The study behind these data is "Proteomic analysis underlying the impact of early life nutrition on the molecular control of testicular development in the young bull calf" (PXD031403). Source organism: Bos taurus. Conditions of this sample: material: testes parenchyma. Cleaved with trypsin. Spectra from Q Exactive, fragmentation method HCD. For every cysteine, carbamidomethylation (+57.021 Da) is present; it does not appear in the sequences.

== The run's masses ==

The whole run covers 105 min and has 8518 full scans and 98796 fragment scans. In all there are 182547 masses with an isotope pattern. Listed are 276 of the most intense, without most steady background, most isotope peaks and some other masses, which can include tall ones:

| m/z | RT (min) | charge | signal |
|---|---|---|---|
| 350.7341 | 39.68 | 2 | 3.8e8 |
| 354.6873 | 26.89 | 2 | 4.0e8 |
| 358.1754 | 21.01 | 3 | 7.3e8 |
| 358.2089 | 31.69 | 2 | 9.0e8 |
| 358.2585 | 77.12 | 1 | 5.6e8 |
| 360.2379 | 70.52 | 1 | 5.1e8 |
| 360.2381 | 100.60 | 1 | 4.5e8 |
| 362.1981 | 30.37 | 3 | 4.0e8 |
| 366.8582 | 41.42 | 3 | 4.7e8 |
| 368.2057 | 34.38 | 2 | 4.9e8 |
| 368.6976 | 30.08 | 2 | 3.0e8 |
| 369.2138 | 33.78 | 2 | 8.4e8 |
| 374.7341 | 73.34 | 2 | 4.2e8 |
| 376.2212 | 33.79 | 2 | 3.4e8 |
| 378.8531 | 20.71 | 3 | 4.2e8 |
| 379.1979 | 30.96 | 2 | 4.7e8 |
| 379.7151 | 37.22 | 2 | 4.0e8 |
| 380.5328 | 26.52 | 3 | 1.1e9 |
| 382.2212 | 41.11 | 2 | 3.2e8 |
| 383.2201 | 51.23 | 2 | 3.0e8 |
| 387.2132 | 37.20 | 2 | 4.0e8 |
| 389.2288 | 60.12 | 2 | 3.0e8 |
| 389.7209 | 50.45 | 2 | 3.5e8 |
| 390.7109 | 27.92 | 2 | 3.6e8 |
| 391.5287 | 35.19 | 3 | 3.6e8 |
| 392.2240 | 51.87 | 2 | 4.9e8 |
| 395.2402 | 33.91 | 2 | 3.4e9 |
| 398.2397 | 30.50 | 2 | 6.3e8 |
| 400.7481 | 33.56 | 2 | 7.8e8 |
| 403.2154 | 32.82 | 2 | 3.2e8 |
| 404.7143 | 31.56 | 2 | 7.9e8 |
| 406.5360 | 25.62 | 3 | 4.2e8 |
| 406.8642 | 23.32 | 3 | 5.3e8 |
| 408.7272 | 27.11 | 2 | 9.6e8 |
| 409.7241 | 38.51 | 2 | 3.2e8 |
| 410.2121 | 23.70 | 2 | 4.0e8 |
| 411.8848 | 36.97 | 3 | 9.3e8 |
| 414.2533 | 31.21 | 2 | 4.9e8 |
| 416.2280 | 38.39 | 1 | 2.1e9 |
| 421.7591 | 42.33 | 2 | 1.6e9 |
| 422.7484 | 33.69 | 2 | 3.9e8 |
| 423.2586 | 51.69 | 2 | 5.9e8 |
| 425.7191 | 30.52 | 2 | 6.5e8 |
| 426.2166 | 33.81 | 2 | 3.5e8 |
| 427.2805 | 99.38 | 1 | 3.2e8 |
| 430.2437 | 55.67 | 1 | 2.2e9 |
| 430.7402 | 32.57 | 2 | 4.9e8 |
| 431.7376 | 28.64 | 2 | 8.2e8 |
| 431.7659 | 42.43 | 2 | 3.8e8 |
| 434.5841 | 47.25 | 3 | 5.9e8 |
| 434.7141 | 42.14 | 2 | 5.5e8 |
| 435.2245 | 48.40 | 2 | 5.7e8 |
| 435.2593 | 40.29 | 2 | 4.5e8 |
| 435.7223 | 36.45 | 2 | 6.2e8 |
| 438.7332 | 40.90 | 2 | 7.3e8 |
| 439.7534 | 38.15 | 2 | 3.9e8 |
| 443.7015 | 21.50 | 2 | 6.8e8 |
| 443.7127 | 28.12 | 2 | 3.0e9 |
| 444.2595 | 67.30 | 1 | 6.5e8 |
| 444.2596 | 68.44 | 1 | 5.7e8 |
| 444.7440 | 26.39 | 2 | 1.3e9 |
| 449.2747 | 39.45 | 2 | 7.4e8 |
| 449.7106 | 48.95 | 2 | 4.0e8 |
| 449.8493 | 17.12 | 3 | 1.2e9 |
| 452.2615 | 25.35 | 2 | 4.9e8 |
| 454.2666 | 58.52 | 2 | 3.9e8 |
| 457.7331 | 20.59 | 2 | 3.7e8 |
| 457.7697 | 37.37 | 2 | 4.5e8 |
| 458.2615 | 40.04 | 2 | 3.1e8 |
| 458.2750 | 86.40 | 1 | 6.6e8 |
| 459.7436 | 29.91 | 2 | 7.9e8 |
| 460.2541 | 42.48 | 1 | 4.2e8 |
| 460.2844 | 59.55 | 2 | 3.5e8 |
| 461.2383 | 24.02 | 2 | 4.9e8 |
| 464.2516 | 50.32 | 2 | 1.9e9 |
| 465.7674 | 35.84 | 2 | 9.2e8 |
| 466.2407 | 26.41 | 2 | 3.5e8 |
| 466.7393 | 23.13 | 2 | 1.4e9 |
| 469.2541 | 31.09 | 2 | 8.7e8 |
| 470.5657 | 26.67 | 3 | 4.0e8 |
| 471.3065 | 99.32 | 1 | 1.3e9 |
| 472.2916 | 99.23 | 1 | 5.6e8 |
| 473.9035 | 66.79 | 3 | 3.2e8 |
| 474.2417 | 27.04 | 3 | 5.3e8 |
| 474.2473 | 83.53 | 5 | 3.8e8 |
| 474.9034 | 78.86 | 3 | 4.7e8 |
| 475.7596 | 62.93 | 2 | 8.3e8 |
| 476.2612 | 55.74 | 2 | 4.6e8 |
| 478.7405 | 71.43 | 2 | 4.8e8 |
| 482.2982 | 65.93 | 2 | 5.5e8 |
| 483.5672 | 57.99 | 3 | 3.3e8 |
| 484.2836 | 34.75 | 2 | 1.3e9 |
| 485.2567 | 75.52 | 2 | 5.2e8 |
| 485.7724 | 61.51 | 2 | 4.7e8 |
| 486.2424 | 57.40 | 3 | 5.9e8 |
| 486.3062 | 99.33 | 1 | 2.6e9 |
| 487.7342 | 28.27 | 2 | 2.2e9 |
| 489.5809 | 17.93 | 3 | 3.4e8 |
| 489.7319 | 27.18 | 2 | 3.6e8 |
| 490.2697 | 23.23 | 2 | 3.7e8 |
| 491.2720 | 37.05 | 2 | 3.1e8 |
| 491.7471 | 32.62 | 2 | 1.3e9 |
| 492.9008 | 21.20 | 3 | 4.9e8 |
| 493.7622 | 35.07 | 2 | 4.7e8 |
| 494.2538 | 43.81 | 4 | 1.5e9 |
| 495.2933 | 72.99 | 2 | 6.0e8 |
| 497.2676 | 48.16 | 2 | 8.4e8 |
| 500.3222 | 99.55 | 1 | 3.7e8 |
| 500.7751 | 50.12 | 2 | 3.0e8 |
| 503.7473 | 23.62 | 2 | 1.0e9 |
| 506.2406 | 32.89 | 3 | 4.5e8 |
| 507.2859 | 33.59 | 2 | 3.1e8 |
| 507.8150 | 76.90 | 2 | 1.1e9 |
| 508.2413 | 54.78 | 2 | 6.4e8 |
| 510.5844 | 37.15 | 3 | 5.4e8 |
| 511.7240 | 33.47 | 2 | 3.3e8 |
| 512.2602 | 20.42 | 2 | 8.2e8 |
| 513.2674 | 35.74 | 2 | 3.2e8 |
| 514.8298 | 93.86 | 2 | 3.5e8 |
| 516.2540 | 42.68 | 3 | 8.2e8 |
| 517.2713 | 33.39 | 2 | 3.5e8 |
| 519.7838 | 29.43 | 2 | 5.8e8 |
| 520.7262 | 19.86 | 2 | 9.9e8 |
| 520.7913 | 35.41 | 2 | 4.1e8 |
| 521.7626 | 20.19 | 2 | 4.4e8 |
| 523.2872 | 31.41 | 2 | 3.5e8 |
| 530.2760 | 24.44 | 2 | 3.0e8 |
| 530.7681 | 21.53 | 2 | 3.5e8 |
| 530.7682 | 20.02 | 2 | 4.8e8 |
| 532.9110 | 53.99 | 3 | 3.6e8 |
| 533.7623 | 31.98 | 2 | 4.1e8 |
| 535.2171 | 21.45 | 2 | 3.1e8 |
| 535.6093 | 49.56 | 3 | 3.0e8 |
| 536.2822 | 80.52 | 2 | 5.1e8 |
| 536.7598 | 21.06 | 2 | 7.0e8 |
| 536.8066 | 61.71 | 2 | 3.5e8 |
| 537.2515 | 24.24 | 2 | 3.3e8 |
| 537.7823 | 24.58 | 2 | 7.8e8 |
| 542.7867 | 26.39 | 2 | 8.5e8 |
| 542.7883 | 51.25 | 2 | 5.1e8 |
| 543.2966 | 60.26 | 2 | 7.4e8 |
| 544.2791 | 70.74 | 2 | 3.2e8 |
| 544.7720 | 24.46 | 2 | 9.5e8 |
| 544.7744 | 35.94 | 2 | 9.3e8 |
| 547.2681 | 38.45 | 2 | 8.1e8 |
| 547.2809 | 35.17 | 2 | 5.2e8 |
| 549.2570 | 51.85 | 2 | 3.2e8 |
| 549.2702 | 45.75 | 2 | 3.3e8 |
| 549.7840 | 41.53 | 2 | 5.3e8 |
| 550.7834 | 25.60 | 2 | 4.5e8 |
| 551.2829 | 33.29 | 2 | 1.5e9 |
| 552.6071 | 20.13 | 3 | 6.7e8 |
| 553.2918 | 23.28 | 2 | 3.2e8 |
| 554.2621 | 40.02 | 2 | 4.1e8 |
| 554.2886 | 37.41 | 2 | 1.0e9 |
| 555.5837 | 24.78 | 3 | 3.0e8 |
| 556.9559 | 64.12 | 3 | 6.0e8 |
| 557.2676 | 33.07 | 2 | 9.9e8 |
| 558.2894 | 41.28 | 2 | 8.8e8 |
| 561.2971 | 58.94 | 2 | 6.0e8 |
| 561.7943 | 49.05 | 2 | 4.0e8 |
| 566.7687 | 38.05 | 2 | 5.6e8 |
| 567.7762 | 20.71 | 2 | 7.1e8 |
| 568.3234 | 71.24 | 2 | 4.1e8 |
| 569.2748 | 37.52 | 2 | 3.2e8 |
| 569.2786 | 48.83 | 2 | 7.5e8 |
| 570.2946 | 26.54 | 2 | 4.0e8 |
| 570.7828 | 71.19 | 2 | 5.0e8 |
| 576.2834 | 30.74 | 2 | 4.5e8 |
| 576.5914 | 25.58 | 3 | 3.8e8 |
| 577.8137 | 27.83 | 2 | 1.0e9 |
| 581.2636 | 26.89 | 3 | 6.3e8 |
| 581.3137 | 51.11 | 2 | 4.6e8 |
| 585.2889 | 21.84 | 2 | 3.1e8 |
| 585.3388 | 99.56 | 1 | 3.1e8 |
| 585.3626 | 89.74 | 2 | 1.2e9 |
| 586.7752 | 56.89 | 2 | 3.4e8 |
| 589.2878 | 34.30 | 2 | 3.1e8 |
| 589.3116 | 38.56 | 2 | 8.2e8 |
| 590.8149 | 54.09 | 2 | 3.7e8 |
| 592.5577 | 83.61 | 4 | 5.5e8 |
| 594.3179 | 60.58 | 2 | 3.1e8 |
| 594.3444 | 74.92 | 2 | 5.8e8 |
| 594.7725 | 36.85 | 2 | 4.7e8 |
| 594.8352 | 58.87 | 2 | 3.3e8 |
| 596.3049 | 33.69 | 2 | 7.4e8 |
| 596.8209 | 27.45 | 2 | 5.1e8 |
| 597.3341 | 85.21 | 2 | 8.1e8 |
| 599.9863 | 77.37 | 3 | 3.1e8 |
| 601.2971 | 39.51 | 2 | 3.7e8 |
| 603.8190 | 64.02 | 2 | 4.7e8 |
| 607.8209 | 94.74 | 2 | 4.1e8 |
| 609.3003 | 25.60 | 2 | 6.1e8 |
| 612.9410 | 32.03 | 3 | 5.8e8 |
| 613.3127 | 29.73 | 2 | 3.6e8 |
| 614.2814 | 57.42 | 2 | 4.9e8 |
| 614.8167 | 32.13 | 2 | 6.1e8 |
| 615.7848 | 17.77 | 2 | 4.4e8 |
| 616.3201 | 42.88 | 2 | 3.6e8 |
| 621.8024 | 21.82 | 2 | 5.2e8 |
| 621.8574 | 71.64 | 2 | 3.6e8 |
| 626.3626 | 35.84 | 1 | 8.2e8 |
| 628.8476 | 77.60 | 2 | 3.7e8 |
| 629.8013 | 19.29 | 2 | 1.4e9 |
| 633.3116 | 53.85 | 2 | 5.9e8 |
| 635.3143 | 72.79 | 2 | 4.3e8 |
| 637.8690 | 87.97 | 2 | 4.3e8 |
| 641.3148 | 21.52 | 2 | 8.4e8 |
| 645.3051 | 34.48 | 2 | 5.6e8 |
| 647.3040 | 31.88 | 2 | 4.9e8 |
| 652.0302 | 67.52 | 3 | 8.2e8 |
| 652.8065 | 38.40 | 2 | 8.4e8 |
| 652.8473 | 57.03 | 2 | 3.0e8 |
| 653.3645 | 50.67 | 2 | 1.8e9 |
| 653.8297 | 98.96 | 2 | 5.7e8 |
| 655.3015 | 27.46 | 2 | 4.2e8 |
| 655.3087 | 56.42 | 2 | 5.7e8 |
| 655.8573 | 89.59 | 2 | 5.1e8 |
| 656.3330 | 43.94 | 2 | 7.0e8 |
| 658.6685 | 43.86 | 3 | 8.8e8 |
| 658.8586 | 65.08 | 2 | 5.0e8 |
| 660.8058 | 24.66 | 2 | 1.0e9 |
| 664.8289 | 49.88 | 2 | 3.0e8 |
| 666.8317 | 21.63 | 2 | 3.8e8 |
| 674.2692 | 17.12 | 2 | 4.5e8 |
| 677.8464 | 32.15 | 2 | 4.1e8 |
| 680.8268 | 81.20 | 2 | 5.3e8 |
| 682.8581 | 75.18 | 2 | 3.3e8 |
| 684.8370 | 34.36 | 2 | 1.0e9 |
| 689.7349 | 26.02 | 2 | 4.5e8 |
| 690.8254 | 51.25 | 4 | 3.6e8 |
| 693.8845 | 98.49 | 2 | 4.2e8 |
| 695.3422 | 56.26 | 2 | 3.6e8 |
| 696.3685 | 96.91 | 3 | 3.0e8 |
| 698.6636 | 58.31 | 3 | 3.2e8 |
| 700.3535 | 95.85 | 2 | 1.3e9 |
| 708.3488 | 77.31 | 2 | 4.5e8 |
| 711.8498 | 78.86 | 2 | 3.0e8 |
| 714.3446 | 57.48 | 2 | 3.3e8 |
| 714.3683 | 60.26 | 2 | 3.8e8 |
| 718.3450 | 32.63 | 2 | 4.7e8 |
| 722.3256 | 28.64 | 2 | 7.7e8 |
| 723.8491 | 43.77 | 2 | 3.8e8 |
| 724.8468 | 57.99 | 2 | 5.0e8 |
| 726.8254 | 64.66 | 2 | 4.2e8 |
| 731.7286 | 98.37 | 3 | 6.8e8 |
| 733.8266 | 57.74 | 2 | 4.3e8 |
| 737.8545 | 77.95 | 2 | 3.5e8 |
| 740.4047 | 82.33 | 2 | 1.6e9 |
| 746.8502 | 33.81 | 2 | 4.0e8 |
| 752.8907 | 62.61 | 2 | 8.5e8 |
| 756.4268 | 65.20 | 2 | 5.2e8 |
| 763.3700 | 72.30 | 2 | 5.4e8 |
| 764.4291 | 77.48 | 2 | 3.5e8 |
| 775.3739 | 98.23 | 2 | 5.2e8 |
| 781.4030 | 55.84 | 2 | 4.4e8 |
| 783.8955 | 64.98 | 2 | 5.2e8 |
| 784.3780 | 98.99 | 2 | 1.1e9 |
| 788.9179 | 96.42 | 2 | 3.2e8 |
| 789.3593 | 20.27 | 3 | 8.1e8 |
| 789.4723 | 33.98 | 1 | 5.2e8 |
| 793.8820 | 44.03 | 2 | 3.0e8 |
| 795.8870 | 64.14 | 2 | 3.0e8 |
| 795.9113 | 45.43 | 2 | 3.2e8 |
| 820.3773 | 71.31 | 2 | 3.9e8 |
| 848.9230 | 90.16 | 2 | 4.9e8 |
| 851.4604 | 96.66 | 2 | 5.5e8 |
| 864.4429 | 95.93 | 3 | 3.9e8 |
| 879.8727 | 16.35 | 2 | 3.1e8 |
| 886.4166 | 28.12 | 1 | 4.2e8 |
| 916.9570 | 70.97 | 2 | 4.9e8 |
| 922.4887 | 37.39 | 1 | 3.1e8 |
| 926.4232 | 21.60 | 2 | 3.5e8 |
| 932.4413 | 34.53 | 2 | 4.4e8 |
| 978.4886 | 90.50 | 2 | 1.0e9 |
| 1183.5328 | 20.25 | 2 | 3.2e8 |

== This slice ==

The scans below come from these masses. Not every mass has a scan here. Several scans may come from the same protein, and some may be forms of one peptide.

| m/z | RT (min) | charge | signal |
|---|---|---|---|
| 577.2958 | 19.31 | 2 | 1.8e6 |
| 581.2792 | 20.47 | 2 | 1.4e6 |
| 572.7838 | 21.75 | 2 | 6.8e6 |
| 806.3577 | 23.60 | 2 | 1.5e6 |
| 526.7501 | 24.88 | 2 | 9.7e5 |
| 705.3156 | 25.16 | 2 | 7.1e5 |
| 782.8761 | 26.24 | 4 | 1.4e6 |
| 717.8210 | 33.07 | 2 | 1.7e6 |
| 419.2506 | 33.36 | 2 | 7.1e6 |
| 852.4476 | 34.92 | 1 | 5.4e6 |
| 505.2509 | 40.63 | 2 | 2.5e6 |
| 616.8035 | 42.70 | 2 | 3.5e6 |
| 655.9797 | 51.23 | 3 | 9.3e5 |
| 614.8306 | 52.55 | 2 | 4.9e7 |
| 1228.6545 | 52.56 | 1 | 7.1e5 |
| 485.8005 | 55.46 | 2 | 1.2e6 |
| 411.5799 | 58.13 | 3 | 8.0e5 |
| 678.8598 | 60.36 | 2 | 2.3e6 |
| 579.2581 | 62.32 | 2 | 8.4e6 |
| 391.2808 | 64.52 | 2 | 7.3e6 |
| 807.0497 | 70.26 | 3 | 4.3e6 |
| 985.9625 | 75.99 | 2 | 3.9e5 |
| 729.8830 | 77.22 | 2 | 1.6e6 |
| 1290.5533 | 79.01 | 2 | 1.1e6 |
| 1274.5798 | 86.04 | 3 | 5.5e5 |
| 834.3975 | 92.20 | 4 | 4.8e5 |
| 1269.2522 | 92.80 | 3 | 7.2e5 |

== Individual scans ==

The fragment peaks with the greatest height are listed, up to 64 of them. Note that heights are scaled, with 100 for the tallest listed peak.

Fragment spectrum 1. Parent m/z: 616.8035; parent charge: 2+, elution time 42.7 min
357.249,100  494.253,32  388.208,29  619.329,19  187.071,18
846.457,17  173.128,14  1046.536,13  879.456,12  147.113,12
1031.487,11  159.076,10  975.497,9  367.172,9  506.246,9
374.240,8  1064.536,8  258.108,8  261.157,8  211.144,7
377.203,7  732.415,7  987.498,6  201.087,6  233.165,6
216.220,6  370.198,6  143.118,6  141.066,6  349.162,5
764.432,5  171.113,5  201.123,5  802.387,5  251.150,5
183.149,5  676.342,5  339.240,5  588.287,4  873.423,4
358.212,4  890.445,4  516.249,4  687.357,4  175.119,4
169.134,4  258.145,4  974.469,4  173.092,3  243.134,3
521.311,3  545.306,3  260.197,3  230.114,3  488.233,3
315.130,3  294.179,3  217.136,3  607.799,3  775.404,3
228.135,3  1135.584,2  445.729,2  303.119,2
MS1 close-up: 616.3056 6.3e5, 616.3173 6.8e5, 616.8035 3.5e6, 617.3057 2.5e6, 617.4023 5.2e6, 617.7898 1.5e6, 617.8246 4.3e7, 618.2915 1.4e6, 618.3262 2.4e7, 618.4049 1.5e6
Match: GEAENILETEK
Assignment confidence: 99%
What each peak is:
- y1, 147.113
- a2, 159.076
- b2, 187.071
- a3, 230.114
- b3, 258.108
- y2-H2O, 258.145
- internal AEN, 315.130
- y3, 377.203
- y4-H2O, 488.233
- y4, 506.246
- y10++, 588.287
- precursor-H2O++, 607.799
- y5, 619.329
- y6, 732.415
- y7, 846.457
- y8, 975.497
- y9, 1046.536

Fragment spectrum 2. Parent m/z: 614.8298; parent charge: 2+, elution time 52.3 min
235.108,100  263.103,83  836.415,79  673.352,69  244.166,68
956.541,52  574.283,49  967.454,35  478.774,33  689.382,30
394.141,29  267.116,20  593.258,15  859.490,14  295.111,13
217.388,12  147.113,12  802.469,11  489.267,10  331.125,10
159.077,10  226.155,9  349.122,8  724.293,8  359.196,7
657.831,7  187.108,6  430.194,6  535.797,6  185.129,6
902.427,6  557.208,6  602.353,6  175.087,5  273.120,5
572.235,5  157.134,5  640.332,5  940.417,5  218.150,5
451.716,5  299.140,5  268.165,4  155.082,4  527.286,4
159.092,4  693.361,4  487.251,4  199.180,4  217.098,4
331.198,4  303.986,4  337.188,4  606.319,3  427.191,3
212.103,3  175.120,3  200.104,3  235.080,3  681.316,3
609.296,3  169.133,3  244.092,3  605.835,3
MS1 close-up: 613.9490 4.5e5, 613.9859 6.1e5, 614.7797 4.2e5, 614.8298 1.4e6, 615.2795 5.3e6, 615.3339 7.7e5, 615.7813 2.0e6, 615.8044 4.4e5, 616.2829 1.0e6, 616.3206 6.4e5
Match: SANPGISIGDVAK
Assignment confidence: 99%
What each peak is:
- y1, 147.113
- b2, 159.077
- y2, 218.150
- internal PGI, 268.165
- b3, 273.120
- b5, 427.191
- y10++, 478.774
- y5, 489.267
- y11-NH3++, 527.286
- y11++, 535.797
- y6, 602.353
- precursor-NH3++, 606.319
- b7-H2O, 609.296
- y7, 689.382
- y8, 802.469
- y9, 859.490
- y10, 956.541

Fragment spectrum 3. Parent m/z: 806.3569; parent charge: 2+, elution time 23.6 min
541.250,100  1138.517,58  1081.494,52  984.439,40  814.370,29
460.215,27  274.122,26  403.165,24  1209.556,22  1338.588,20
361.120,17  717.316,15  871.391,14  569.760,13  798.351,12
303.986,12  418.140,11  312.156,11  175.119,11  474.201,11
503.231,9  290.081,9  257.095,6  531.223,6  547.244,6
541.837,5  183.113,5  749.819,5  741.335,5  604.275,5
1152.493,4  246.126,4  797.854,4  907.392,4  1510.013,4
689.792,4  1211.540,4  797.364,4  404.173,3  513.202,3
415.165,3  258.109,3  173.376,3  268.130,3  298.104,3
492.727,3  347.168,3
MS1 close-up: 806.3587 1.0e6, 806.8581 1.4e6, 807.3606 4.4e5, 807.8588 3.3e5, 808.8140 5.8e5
Match: ICEAGPP(+15.99)GPP(+15.99)GSP(+15.99)GDR
Assignment confidence: 90%
What each peak is:
- y1, 175.119
- a2, 246.126
- internal EAG, 258.109
- internal GPP(+15.99), 268.130
- b2, 274.122
- internal CE, 290.081
- y3, 347.168
- internal CEA, 361.120
- b3, 403.165
- internal CEAG, 418.140
- y4, 460.215
- b4, 474.201
- y10++, 492.727
- a5, 503.231
- b5, 531.223
- y11++, 541.250
- y5, 547.244
- y12++, 569.760
- y6, 604.275
- y7, 717.316
- b7, 741.335
- y15++, 749.819
- precursor-H2O++, 797.364
- precursor-NH3++, 797.854
- b8, 798.351
- y8, 814.370
- y9, 871.391
- y10, 984.439
- y11, 1081.494
- y12, 1138.517
- b12, 1152.493
- y13, 1209.556
- y14, 1338.588

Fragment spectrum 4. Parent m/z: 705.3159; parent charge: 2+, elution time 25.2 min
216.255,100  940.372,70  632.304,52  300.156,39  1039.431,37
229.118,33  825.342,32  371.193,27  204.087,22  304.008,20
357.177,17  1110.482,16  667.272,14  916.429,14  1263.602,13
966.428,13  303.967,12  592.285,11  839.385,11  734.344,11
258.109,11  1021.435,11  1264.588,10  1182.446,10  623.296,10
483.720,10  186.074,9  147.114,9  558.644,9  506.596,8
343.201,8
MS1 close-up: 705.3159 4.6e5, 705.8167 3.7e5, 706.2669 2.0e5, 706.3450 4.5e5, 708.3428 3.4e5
Match: LDAAVDGTSCGESK
Assignment confidence: 99%
What each peak is:
- y1, 147.114
- b2, 229.118
- internal DAA, 258.109
- b3, 300.156
- a4, 343.201
- internal DAAV, 357.177
- b4, 371.193
- y6, 667.272
- y8, 825.342
- y9, 940.372
- y10-H2O, 1021.435
- y10, 1039.431
- y11, 1110.482

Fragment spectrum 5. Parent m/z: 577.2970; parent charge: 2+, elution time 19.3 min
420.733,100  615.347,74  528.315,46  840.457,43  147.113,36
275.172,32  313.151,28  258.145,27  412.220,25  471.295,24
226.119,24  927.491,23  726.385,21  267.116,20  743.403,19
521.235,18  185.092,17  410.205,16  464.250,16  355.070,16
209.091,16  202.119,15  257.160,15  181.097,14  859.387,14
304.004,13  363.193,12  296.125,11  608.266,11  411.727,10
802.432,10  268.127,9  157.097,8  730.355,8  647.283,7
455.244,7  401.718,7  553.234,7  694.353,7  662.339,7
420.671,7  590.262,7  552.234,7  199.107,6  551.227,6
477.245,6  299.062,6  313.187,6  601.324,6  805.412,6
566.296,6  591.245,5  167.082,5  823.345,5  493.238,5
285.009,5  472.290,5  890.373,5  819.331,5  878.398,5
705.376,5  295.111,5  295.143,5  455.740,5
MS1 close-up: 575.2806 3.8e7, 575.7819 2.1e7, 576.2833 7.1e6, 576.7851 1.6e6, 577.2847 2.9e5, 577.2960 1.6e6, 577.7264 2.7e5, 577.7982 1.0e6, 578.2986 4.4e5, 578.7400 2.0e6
Match: EPSPQSGPVQK
Assignment confidence: 99%
What each peak is:
- y1, 147.113
- internal PS-CO, 157.097
- internal PS-H2O, 167.082
- internal PS, 185.092
- a2, 199.107
- b2-H2O, 209.091
- internal PQ, 226.119
- y2-H2O, 257.160
- y2-NH3, 258.145
- y2, 275.172
- internal SPQ-H2O, 295.143
- b3-H2O, 296.125
- internal SPQ, 313.151
- internal PSPQ, 410.205
- y8-H2O++, 411.727
- y8-NH3++, 412.220
- y8++, 420.733
- y9-H2O++, 455.244
- y9-NH3++, 455.740
- y9++, 464.250
- y4, 471.295
- b5-H2O, 521.235
- y5, 528.315
- internal PQSGPV, 566.296
- b6-H2O, 608.266
- y6, 615.347
- y7-NH3, 726.385
- y7, 743.403
- y8, 840.457
- y9, 927.491

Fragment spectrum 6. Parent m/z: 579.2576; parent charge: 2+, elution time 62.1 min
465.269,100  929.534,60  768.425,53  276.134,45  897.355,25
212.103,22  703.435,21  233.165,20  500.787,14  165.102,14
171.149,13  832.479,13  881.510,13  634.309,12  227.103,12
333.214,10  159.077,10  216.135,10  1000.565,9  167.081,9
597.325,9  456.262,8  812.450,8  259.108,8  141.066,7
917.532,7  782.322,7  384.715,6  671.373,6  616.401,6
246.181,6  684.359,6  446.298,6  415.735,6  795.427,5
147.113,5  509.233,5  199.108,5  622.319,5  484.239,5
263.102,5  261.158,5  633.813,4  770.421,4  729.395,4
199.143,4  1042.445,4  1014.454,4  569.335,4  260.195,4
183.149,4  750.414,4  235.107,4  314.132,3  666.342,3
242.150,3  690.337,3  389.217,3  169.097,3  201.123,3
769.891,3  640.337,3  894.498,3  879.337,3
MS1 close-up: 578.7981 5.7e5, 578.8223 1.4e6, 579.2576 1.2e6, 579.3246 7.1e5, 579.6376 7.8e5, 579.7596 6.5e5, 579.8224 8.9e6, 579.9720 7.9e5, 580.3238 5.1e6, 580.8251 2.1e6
Match: unknown

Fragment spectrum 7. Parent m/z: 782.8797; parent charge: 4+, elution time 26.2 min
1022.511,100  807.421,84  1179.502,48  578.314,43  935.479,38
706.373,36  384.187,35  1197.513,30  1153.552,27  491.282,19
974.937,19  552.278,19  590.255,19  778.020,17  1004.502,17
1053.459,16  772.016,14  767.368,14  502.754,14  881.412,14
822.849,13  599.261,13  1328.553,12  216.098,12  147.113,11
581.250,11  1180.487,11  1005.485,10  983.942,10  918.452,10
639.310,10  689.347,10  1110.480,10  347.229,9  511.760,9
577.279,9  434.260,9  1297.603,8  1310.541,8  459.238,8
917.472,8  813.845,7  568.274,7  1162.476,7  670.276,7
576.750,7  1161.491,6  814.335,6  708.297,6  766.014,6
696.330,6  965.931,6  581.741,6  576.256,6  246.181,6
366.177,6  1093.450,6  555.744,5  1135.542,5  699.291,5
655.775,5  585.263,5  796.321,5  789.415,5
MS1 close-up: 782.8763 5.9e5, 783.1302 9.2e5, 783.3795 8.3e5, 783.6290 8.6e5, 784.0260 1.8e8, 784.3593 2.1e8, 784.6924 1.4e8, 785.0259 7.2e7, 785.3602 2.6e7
Match: unidentified

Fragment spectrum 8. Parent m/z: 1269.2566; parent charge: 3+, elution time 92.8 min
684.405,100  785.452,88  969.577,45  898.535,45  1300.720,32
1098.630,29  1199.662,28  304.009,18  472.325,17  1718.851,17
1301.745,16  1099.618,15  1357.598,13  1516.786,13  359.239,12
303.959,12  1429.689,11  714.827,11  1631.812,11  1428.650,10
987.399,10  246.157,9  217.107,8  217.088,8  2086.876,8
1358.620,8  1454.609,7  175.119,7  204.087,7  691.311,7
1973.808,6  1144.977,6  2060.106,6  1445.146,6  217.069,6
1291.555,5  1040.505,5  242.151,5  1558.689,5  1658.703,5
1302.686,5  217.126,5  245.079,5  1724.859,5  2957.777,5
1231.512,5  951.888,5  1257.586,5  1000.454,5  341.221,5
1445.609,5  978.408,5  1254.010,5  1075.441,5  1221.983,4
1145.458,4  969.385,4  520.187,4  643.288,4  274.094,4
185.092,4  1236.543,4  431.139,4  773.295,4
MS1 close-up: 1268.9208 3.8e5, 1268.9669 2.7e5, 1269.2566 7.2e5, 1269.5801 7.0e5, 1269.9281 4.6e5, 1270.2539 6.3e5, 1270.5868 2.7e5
Match: IDEPSTPYHSMVADDEDALSDSETTEALTPDILAR selected as M+1
Assignment confidence: 90%
What each peak is:
- y1, 175.119
- internal PS, 185.092
- internal DE, 245.079
- y2, 246.157
- y3, 359.239
- internal ADDE, 431.139
- y4, 472.325
- b6, 643.288
- y6, 684.405
- b13++, 714.827
- y7, 785.452
- y8, 898.535
- b17++, 951.888
- y9, 969.577
- b18-H2O++, 978.408
- b18++, 987.399
- b21++, 1144.977
- y11, 1199.662
- y12, 1300.720
- b12, 1357.598
- b13, 1428.650
- y14, 1516.786
- y15, 1631.812
- b15, 1658.703
- y16, 1718.851
- b18, 1973.808
- b19, 2086.876

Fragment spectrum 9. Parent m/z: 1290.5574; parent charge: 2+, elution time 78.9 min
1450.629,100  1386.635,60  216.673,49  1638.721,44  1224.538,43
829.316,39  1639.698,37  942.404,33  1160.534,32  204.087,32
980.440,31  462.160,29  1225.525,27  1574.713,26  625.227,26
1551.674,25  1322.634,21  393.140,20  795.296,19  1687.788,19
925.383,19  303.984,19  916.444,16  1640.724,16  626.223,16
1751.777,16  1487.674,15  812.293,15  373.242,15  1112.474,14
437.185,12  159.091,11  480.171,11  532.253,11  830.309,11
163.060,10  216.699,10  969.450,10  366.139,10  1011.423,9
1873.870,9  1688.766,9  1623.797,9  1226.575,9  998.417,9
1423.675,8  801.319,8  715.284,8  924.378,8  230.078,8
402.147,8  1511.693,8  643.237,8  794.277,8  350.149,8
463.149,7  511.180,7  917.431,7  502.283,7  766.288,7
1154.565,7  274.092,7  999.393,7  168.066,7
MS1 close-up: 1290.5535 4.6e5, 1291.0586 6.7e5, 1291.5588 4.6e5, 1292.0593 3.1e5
Match: NDYSYWLSTPEPM(+15.99)PM(+15.99)SM(+15.99)EP(+15.99)LK
Assignment confidence: 40%
Next best: NDYSYWLSTPEP(+15.99)MPM(+15.99)SM(+15.99)EP(+15.99)LK [10%]; NDYSYWLSTPEPM(+15.99)P(+15.99)MSM(+15.99)EP(+15.99)LK [10%]; NDYSYWLSTPEPM(+15.99)P(+15.99)M(+15.99)SMEP(+15.99)LK [5%]
What each peak is, taking the likeliest candidate:
- immonium W, 159.091
- b2, 230.078
- internal YW, 350.149
- y3, 373.242
- b3, 393.140
- internal SYW, 437.185
- b4-H2O, 462.160
- b4-NH3, 463.149
- b4, 480.171
- y4, 502.283
- b5-H2O, 625.227
- b5, 643.237
- internal PEPM(+15.99)PM(+15.99), 715.284
- a6, 801.319
- b6-NH3, 812.293
- b6, 829.316
- y8-CH4SO, 916.444
- b7-H2O, 924.378
- b7-NH3, 925.383
- b7, 942.404
- y16++, 969.450
- y8, 980.440
- b8-H2O, 1011.423
- b9-H2O, 1112.474
- y10-CH4SO, 1160.534
- y10, 1224.538
- y12-CH4SO, 1386.635
- y12, 1450.629
- y13-CH4SO, 1487.674
- y13, 1551.674
- y14-CH4SO, 1574.713
- y14, 1638.721
- y15-CH4SO, 1687.788
- y15, 1751.777
- y16-CH4SO, 1873.870

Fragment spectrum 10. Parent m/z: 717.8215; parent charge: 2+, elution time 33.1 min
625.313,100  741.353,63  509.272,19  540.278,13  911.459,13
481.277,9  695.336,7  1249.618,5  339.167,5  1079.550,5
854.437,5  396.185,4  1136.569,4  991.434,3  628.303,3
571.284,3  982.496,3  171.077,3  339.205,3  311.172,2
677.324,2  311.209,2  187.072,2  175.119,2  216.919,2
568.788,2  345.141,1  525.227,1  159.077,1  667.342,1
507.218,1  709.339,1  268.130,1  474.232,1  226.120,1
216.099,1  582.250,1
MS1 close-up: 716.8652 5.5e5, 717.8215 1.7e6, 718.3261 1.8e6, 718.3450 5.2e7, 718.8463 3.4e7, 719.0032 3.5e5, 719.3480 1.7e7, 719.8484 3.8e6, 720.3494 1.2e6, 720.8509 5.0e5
Match: TNEVSDDEEALGR
Assignment confidence: 90%
What each peak is:
- y1, 175.119
- b2, 216.099
- b3, 345.141
- y9, 991.434

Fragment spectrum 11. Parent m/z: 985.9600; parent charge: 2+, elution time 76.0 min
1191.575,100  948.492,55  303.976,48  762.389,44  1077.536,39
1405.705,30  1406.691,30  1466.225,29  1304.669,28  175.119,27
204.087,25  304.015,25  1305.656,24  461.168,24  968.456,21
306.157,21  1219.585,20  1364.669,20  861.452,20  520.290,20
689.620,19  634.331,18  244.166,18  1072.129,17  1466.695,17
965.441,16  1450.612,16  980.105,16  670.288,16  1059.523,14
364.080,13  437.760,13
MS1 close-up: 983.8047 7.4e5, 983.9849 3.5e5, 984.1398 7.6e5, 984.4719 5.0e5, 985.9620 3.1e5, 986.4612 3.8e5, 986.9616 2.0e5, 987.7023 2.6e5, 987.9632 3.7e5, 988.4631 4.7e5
Match: EFDSSTLNESVQNTIMR
Assignment confidence: 99%
What each peak is:
- y1, 175.119
- y2, 306.157
- b4-H2O, 461.168
- y4, 520.290
- y5, 634.331
- y6, 762.389
- y7, 861.452
- y8, 948.492
- y9-H2O, 1059.523
- y9, 1077.536
- y10, 1191.575
- y11, 1304.669
- y12, 1405.705

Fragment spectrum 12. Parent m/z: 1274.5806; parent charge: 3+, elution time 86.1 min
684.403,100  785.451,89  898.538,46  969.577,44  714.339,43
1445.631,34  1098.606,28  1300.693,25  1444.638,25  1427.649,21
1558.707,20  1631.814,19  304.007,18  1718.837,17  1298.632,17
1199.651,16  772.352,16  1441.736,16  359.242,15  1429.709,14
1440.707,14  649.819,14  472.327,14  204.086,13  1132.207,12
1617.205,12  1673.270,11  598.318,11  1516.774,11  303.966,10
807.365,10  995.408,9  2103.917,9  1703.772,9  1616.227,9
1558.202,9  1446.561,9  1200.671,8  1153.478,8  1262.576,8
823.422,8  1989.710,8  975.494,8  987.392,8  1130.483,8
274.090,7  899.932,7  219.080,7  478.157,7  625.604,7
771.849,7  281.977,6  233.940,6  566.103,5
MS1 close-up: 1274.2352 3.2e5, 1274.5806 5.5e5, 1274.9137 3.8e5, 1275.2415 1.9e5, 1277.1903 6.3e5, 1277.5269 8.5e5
Match: IDEPSTPYHSM(+15.99)VADDEDALSDSETTEALTPDILAR selected as M+1
Assignment confidence: 60%
Next best: IDEPSTP(+15.99)YHSMVADDEDALSDSETTEALTPDILAR selected as M+1 [15%]; IDEP(+15.99)STPYHSMVADDEDALSDSETTEALTPDILAR selected as M+1 [15%]
What each peak is, taking the likeliest candidate:
- y3, 359.242
- y4, 472.327
- y6, 684.403
- y7, 785.451
- y8, 898.538
- y9, 969.577
- b18++, 995.408
- y10, 1098.606
- y11, 1199.651
- y12, 1300.693
- b13, 1444.638
- b13 isotope, 1445.631
- y14, 1516.774
- y15, 1631.814
- y16, 1718.837

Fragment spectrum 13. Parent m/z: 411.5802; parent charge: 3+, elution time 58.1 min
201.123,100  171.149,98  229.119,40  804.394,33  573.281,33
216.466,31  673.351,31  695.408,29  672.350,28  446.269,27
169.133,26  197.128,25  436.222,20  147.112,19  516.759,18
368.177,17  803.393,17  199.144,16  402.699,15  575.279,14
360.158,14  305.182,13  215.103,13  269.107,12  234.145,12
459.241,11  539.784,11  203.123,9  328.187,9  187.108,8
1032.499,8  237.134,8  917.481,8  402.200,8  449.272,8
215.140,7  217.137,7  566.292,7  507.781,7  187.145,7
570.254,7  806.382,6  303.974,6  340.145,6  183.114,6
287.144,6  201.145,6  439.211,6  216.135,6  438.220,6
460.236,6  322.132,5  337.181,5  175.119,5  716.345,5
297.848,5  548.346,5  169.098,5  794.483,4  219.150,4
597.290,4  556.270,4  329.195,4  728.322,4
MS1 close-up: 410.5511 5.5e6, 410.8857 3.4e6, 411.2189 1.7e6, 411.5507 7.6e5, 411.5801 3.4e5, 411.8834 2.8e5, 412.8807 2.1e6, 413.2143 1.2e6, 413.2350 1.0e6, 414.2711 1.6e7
Match: EIVPVFVSSKK
Assignment confidence: 90%
What each peak is:
- y1, 147.112
- a2, 215.140
- y4-H2O++, 216.135
- y8+++, 297.848
- y8++, 446.269
- y4, 449.272
- y5, 548.346
- y6, 695.408
- y7, 794.483
Probable second peptide in the scan: VVDLMVHMASK (3+), giving b2 199.144, y2 234.145, y3 305.182, y4 436.222, y5 573.281, y6 672.350, y7 803.393

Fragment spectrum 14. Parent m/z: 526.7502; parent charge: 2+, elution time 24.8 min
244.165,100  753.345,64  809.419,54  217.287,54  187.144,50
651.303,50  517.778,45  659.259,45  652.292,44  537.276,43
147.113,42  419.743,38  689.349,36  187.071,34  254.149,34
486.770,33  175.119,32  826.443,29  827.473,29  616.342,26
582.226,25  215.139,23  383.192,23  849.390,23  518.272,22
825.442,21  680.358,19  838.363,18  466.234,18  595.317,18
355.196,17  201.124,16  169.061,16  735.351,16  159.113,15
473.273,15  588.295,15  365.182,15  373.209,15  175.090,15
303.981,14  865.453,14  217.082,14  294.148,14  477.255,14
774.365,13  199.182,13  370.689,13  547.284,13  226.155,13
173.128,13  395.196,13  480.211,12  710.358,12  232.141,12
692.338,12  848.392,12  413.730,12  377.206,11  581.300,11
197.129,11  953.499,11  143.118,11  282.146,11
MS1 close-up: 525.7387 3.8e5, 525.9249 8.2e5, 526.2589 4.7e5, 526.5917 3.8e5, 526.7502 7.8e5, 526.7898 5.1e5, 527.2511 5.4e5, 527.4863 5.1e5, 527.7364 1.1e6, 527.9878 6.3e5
Match: EGITDAATM(+15.99)K
Assignment confidence: 99%
What each peak is:
- y1, 147.113
- b2-H2O, 169.061
- b2, 187.071
- b3-H2O, 282.146
- y2, 294.148
- b4-H2O, 383.192
- y3, 395.196
- y4, 466.234
- y5-CH4SO, 473.273
- y6-CH4SO, 588.295
- y6, 652.292
- y7-CH4SO, 689.349
- y7, 753.345

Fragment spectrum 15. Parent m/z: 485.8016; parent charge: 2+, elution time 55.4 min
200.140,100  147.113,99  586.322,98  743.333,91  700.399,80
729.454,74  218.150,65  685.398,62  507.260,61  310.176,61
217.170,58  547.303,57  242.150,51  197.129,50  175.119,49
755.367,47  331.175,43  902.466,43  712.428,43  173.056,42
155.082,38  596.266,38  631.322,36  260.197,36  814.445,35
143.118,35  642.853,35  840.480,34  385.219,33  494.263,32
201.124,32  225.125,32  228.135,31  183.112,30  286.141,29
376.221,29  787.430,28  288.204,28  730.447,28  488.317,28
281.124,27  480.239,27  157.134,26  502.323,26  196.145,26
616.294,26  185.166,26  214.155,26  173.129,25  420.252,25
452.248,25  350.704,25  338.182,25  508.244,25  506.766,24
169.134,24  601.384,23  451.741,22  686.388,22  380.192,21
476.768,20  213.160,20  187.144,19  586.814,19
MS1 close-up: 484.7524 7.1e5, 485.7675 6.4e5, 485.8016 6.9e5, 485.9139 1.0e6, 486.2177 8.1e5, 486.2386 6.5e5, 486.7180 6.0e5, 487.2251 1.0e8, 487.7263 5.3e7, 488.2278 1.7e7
Match: LQQVLELK
Assignment confidence: 99%
What each peak is:
- y1, 147.113
- a2, 214.155
- b2-NH3, 225.125
- b2, 242.150
- y2, 260.197
- y7-H2O++, 420.252
- b4-NH3, 452.248
- y4, 502.323
- y6-NH3, 712.428
- y6, 729.454
- y7-NH3, 840.480

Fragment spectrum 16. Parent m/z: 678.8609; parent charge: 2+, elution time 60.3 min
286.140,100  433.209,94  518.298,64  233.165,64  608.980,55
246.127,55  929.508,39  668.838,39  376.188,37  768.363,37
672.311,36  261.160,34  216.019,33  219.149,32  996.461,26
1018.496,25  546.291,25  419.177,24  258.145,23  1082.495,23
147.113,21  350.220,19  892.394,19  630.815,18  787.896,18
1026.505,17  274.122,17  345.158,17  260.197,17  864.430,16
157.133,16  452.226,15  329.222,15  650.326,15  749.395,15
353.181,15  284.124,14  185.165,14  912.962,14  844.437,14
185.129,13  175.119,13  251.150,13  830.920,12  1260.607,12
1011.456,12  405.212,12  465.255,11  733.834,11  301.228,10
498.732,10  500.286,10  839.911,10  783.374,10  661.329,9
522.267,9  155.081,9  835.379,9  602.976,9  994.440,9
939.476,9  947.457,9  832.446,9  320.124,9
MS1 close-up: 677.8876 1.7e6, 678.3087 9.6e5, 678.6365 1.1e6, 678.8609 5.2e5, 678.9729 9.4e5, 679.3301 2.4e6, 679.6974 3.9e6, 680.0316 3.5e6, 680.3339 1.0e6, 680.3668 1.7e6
Match: ALENPDTASLLGR
Assignment confidence: 90%
What each peak is:
- a2, 157.133
- y1, 175.119
- b2, 185.129
- y9++, 465.255
- y8, 832.446
- y9, 929.508
- y10-NH3, 1026.505
Probable second peptide in the scan: YDNRPGAYGFGYGYGYGR (3+), giving y4 452.226, y6 672.311, y8 892.394, b9 994.440

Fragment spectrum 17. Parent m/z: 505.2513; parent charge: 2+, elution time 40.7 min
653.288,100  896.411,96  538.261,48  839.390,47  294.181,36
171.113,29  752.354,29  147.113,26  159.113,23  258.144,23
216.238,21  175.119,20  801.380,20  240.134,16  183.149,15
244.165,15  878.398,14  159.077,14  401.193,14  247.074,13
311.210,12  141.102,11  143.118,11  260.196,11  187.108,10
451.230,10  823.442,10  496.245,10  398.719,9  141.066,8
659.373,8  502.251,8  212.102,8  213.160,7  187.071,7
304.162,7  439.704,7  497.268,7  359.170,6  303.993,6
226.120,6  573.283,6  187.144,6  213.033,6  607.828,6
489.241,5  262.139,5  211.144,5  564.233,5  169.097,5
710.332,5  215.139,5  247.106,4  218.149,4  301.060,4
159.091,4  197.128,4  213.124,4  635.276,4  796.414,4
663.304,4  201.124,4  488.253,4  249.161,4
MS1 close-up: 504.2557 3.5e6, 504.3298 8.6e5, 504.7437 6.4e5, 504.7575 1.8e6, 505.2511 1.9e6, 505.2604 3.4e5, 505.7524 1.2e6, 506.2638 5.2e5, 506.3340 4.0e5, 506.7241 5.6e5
Match: LGSVDSFER
Assignment confidence: 99%
What each peak is:
- a2, 143.118
- internal SV-CO, 159.113
- internal SV-H2O, 169.097
- b2, 171.113
- y1, 175.119
- internal SV, 187.108
- b3-H2O, 240.134
- b3, 258.144
- y2, 304.162
- y8-H2O++, 439.704
- y3, 451.230
- precursor-H2O++, 496.245
- y4, 538.261
- y5-H2O, 635.276
- y5, 653.288
- y6, 752.354
- y7, 839.390
- y8-H2O, 878.398
- y8, 896.411

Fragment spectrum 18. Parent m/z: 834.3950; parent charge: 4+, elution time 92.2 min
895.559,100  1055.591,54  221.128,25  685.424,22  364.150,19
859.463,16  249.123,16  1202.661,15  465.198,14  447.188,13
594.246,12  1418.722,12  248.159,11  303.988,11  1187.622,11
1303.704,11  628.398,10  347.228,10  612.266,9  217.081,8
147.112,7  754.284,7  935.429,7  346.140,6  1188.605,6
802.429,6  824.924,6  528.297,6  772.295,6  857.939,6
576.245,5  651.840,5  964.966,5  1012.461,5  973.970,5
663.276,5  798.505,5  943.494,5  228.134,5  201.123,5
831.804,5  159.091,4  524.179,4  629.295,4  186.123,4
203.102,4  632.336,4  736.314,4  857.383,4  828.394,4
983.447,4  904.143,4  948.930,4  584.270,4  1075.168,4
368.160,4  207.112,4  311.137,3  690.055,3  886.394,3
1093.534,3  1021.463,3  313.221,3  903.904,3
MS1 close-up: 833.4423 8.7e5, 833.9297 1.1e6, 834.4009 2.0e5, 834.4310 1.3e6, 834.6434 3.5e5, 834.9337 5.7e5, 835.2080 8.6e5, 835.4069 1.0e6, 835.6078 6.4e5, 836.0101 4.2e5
Match: unidentified
A peptide near this m/z would explain some peaks: TFDTFCPLGPALVTK (2+), giving y1 147.112, y2 248.159, b2 249.123, y3 347.228, b3 364.150, b4 465.198, b5 612.266, y7 685.424, b6 772.295, y8 798.505, y9 895.559, y10 1055.591, y11 1202.661, y12 1303.704

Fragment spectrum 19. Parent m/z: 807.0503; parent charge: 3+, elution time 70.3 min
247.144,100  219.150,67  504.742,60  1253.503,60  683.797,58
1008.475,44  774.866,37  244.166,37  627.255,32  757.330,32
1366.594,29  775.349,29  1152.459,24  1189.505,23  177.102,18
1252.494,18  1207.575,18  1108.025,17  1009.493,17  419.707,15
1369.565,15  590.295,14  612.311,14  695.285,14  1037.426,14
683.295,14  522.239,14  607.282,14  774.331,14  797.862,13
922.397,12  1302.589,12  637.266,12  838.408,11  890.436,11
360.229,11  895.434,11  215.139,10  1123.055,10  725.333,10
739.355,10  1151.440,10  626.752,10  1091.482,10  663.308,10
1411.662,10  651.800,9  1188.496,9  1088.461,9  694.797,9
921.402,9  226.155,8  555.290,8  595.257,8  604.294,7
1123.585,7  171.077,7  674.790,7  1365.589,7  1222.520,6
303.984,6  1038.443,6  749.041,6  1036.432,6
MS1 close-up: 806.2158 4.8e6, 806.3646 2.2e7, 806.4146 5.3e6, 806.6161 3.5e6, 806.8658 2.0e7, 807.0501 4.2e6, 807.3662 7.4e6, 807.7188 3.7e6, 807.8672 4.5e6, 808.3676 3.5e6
Match: GFP(+15.99)GLEGHP(+15.99)GLP(+15.99)GFP(+15.99)GPEGPP(+15.99)GP(+15.99)R
Assignment confidence: 20%
Next best: GFP(+15.99)GLEGHP(+15.99)GLP(+15.99)GFP(+15.99)GPEGP(+15.99)P(+15.99)GPR [20%]
What each peak is, taking the likeliest candidate:
- a2, 177.102
- y8++, 419.707
- y10++, 504.742
- y5, 555.290
- b12++, 604.294
- internal P(+15.99)GLEGH, 607.282
- y6, 612.311
- y13++, 663.308
- y15-H2O++, 739.355
- y8, 838.408
- y9, 895.434
- y10, 1008.475
- y22++, 1108.025
- b12, 1207.575
- b14, 1411.662

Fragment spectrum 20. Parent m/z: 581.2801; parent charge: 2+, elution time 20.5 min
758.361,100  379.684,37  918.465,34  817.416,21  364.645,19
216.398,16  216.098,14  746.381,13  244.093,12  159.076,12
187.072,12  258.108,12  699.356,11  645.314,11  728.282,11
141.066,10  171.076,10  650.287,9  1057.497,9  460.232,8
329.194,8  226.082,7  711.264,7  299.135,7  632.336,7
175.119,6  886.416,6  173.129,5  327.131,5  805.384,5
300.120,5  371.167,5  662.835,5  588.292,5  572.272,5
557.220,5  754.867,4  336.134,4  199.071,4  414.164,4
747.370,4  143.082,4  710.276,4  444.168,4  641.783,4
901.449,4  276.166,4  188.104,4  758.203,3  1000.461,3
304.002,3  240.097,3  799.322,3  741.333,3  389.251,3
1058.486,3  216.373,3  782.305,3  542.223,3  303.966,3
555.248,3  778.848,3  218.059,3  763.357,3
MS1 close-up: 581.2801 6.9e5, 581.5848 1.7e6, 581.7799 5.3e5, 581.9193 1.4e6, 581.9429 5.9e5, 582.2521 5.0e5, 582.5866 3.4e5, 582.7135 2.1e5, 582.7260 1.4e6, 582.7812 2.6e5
Match: NETANNELTR
Assignment confidence: 99%
What each peak is:
- y1, 175.119
- a2, 216.098
- b2-H2O, 226.082
- b2, 244.093
- y2, 276.166
- b3-H2O, 327.131
- y3, 389.251
- precursor-H2O++, 572.272
- y5, 632.336
- y6, 746.381
- y7, 817.416
- y8, 918.465

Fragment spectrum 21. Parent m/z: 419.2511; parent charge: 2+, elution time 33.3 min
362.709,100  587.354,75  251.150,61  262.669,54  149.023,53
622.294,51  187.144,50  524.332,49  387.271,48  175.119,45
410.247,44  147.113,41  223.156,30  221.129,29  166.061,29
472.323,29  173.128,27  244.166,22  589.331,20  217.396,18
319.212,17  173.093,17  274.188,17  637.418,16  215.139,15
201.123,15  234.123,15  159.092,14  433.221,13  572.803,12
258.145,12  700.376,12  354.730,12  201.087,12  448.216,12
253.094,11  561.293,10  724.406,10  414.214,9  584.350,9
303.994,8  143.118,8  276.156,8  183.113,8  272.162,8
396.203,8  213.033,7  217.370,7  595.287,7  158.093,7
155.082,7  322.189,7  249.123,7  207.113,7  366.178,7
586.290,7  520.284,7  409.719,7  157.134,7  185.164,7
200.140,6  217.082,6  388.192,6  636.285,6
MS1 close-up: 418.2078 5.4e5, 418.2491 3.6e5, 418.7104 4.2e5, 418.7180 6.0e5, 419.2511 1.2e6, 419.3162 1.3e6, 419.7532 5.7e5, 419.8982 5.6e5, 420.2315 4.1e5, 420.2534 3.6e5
Match: EALHLVR
Assignment confidence: 85%
Next best: IHDLALR [10%]
What each peak is, taking the likeliest candidate:
- y1-NH3, 158.093
- a2, 173.093
- y1, 175.119
- b2, 201.087
- y4++, 262.669
- y2, 274.188
- y5++, 319.212
- internal ALH, 322.189
- y6++, 354.730
- y3, 387.271
- precursor-H2O++, 410.247
- b4-H2O, 433.221
- y4, 524.332
- y5, 637.418

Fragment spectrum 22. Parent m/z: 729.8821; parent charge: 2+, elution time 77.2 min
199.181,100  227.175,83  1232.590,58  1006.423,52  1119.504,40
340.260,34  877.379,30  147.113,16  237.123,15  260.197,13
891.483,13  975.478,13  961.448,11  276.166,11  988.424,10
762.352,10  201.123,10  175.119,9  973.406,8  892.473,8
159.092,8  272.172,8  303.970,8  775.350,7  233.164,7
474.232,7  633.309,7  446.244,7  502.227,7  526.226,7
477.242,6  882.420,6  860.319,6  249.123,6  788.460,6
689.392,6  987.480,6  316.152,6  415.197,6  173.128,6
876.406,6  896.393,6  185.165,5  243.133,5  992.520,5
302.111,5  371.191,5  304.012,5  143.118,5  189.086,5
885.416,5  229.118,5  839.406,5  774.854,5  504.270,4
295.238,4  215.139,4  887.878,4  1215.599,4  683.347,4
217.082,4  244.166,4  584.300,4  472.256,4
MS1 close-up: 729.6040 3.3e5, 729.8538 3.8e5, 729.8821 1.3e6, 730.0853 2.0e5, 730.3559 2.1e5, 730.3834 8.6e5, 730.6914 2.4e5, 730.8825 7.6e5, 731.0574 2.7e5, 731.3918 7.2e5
Match: LILLEDEEEDLK
Assignment confidence: 99%
What each peak is:
- y1, 147.113
- a2, 199.181
- internal DL-CO, 201.123
- internal LE-CO, 215.139
- b2, 227.175
- internal DL, 229.118
- internal LE, 243.133
- y2, 260.197
- b3, 340.260
- y4, 504.270
- y5, 633.309
- y6, 762.352
- y7, 877.379
- y8, 1006.423
- y9, 1119.504
- y10, 1232.590

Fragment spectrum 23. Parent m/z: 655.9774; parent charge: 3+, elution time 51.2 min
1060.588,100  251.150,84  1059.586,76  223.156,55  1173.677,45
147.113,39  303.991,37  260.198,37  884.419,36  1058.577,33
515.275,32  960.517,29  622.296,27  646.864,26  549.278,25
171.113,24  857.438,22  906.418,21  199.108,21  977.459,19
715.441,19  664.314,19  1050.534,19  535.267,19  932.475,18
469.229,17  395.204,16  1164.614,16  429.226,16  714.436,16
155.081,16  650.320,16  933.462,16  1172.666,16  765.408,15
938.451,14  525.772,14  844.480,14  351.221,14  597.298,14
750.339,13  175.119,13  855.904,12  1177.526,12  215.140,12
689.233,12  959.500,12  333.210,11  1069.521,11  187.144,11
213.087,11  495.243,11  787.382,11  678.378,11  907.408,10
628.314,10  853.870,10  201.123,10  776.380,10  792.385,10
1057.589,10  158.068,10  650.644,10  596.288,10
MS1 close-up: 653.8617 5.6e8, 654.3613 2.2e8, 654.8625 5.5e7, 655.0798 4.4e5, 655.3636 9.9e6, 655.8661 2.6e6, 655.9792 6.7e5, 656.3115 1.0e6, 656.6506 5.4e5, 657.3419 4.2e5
Match: TPGPWLHAEAGGQSSDDIK
Assignment confidence: 90%
What each peak is:
- y1, 147.113
- a2, 171.113
- b2, 199.108
- y2, 260.198
- b7++, 395.204
- b9++, 495.243
- y18+++, 622.296
- y6, 664.314
- y7, 792.385
- b17++, 853.870
- y16++, 855.904
- y17++, 884.419
- y9, 906.418
- y10, 977.459
- y12, 1177.526

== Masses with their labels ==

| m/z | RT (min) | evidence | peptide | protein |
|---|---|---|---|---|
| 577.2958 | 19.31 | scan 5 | EPSPQSGPVQK | PIWIL2 |
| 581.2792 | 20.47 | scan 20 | NETANNELTR | PIWIL2 |
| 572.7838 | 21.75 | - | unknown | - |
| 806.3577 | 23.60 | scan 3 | ICEAGPP(+15.99)GPP(+15.99)GSP(+15.99)GDR | COL4A5 |
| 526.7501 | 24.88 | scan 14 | EGITDAATM(+15.99)K | AKT3 |
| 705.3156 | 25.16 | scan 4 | LDAAVDGTSCGESK | ADAMTS7 |
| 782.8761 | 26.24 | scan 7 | unknown | - |
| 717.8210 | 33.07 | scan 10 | TNEVSDDEEALGR | ADAMTS7 |
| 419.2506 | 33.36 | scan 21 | EALHLVR | - |
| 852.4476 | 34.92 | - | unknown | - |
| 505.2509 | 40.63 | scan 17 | LGSVDSFER | TBC1D4 |
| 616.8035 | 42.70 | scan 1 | GEAENILETEK | PLGRKT |
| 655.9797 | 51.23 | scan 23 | TPGPWLHAEAGGQSSDDIK | WIPF3 |
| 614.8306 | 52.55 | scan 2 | SANPGISIGDVAK | HMGB3 |
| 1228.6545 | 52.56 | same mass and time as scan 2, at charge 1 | SANPGISIGDVAK | HMGB3 |
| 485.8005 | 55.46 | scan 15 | LQQVLELK | PIWIL2 |
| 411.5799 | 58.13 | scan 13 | EIVPVFVSSKK | ACAT2 |
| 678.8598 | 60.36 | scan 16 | ALENPDTASLLGR | PTPN23 |
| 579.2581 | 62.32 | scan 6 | unknown | - |
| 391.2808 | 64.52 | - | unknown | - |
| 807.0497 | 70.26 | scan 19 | GFP(+15.99)GLEGHP(+15.99)GLP(+15.99)GFP(+15.99)GPEGPP(+15.99)GP(+15.99)R (only a guess) | COL4A5, if the peptide is right |
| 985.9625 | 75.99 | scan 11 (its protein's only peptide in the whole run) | EFDSSTLNESVQNTIMR | YIPF6 (rests on one peptide) |
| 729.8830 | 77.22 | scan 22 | LILLEDEEEDLK | ADAMTS7 |
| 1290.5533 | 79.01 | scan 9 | NDYSYWLSTPEPM(+15.99)PM(+15.99)SM(+15.99)EP(+15.99)LK (only a guess) | COL4A5, if the peptide is right |
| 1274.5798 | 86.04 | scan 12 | IDEPSTPYHSM(+15.99)VADDEDALSDSETTEALTPDILAR selected as M+1 (site uncertain) | PPP1R2 |
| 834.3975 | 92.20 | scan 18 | unknown | - |
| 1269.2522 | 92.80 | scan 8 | IDEPSTPYHSMVADDEDALSDSETTEALTPDILAR selected as M+1 | PPP1R2 |

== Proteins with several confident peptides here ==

- Scans 4, 10 and 22: 3 peptides of A disintegrin and metalloproteinase with thrombospondin motifs 7 (ADAMTS7, F1N2M2). These scans cover residues 294-305, 507-520 and 1213-1225 of its 1681 residues.
- Scans 5, 15 and 20: 3 peptides of Piwi-like protein 2 (PIWIL2, A0AAA9TFZ3). These scans cover residues 145-155, 372-379 and 629-638 of its 1060 residues.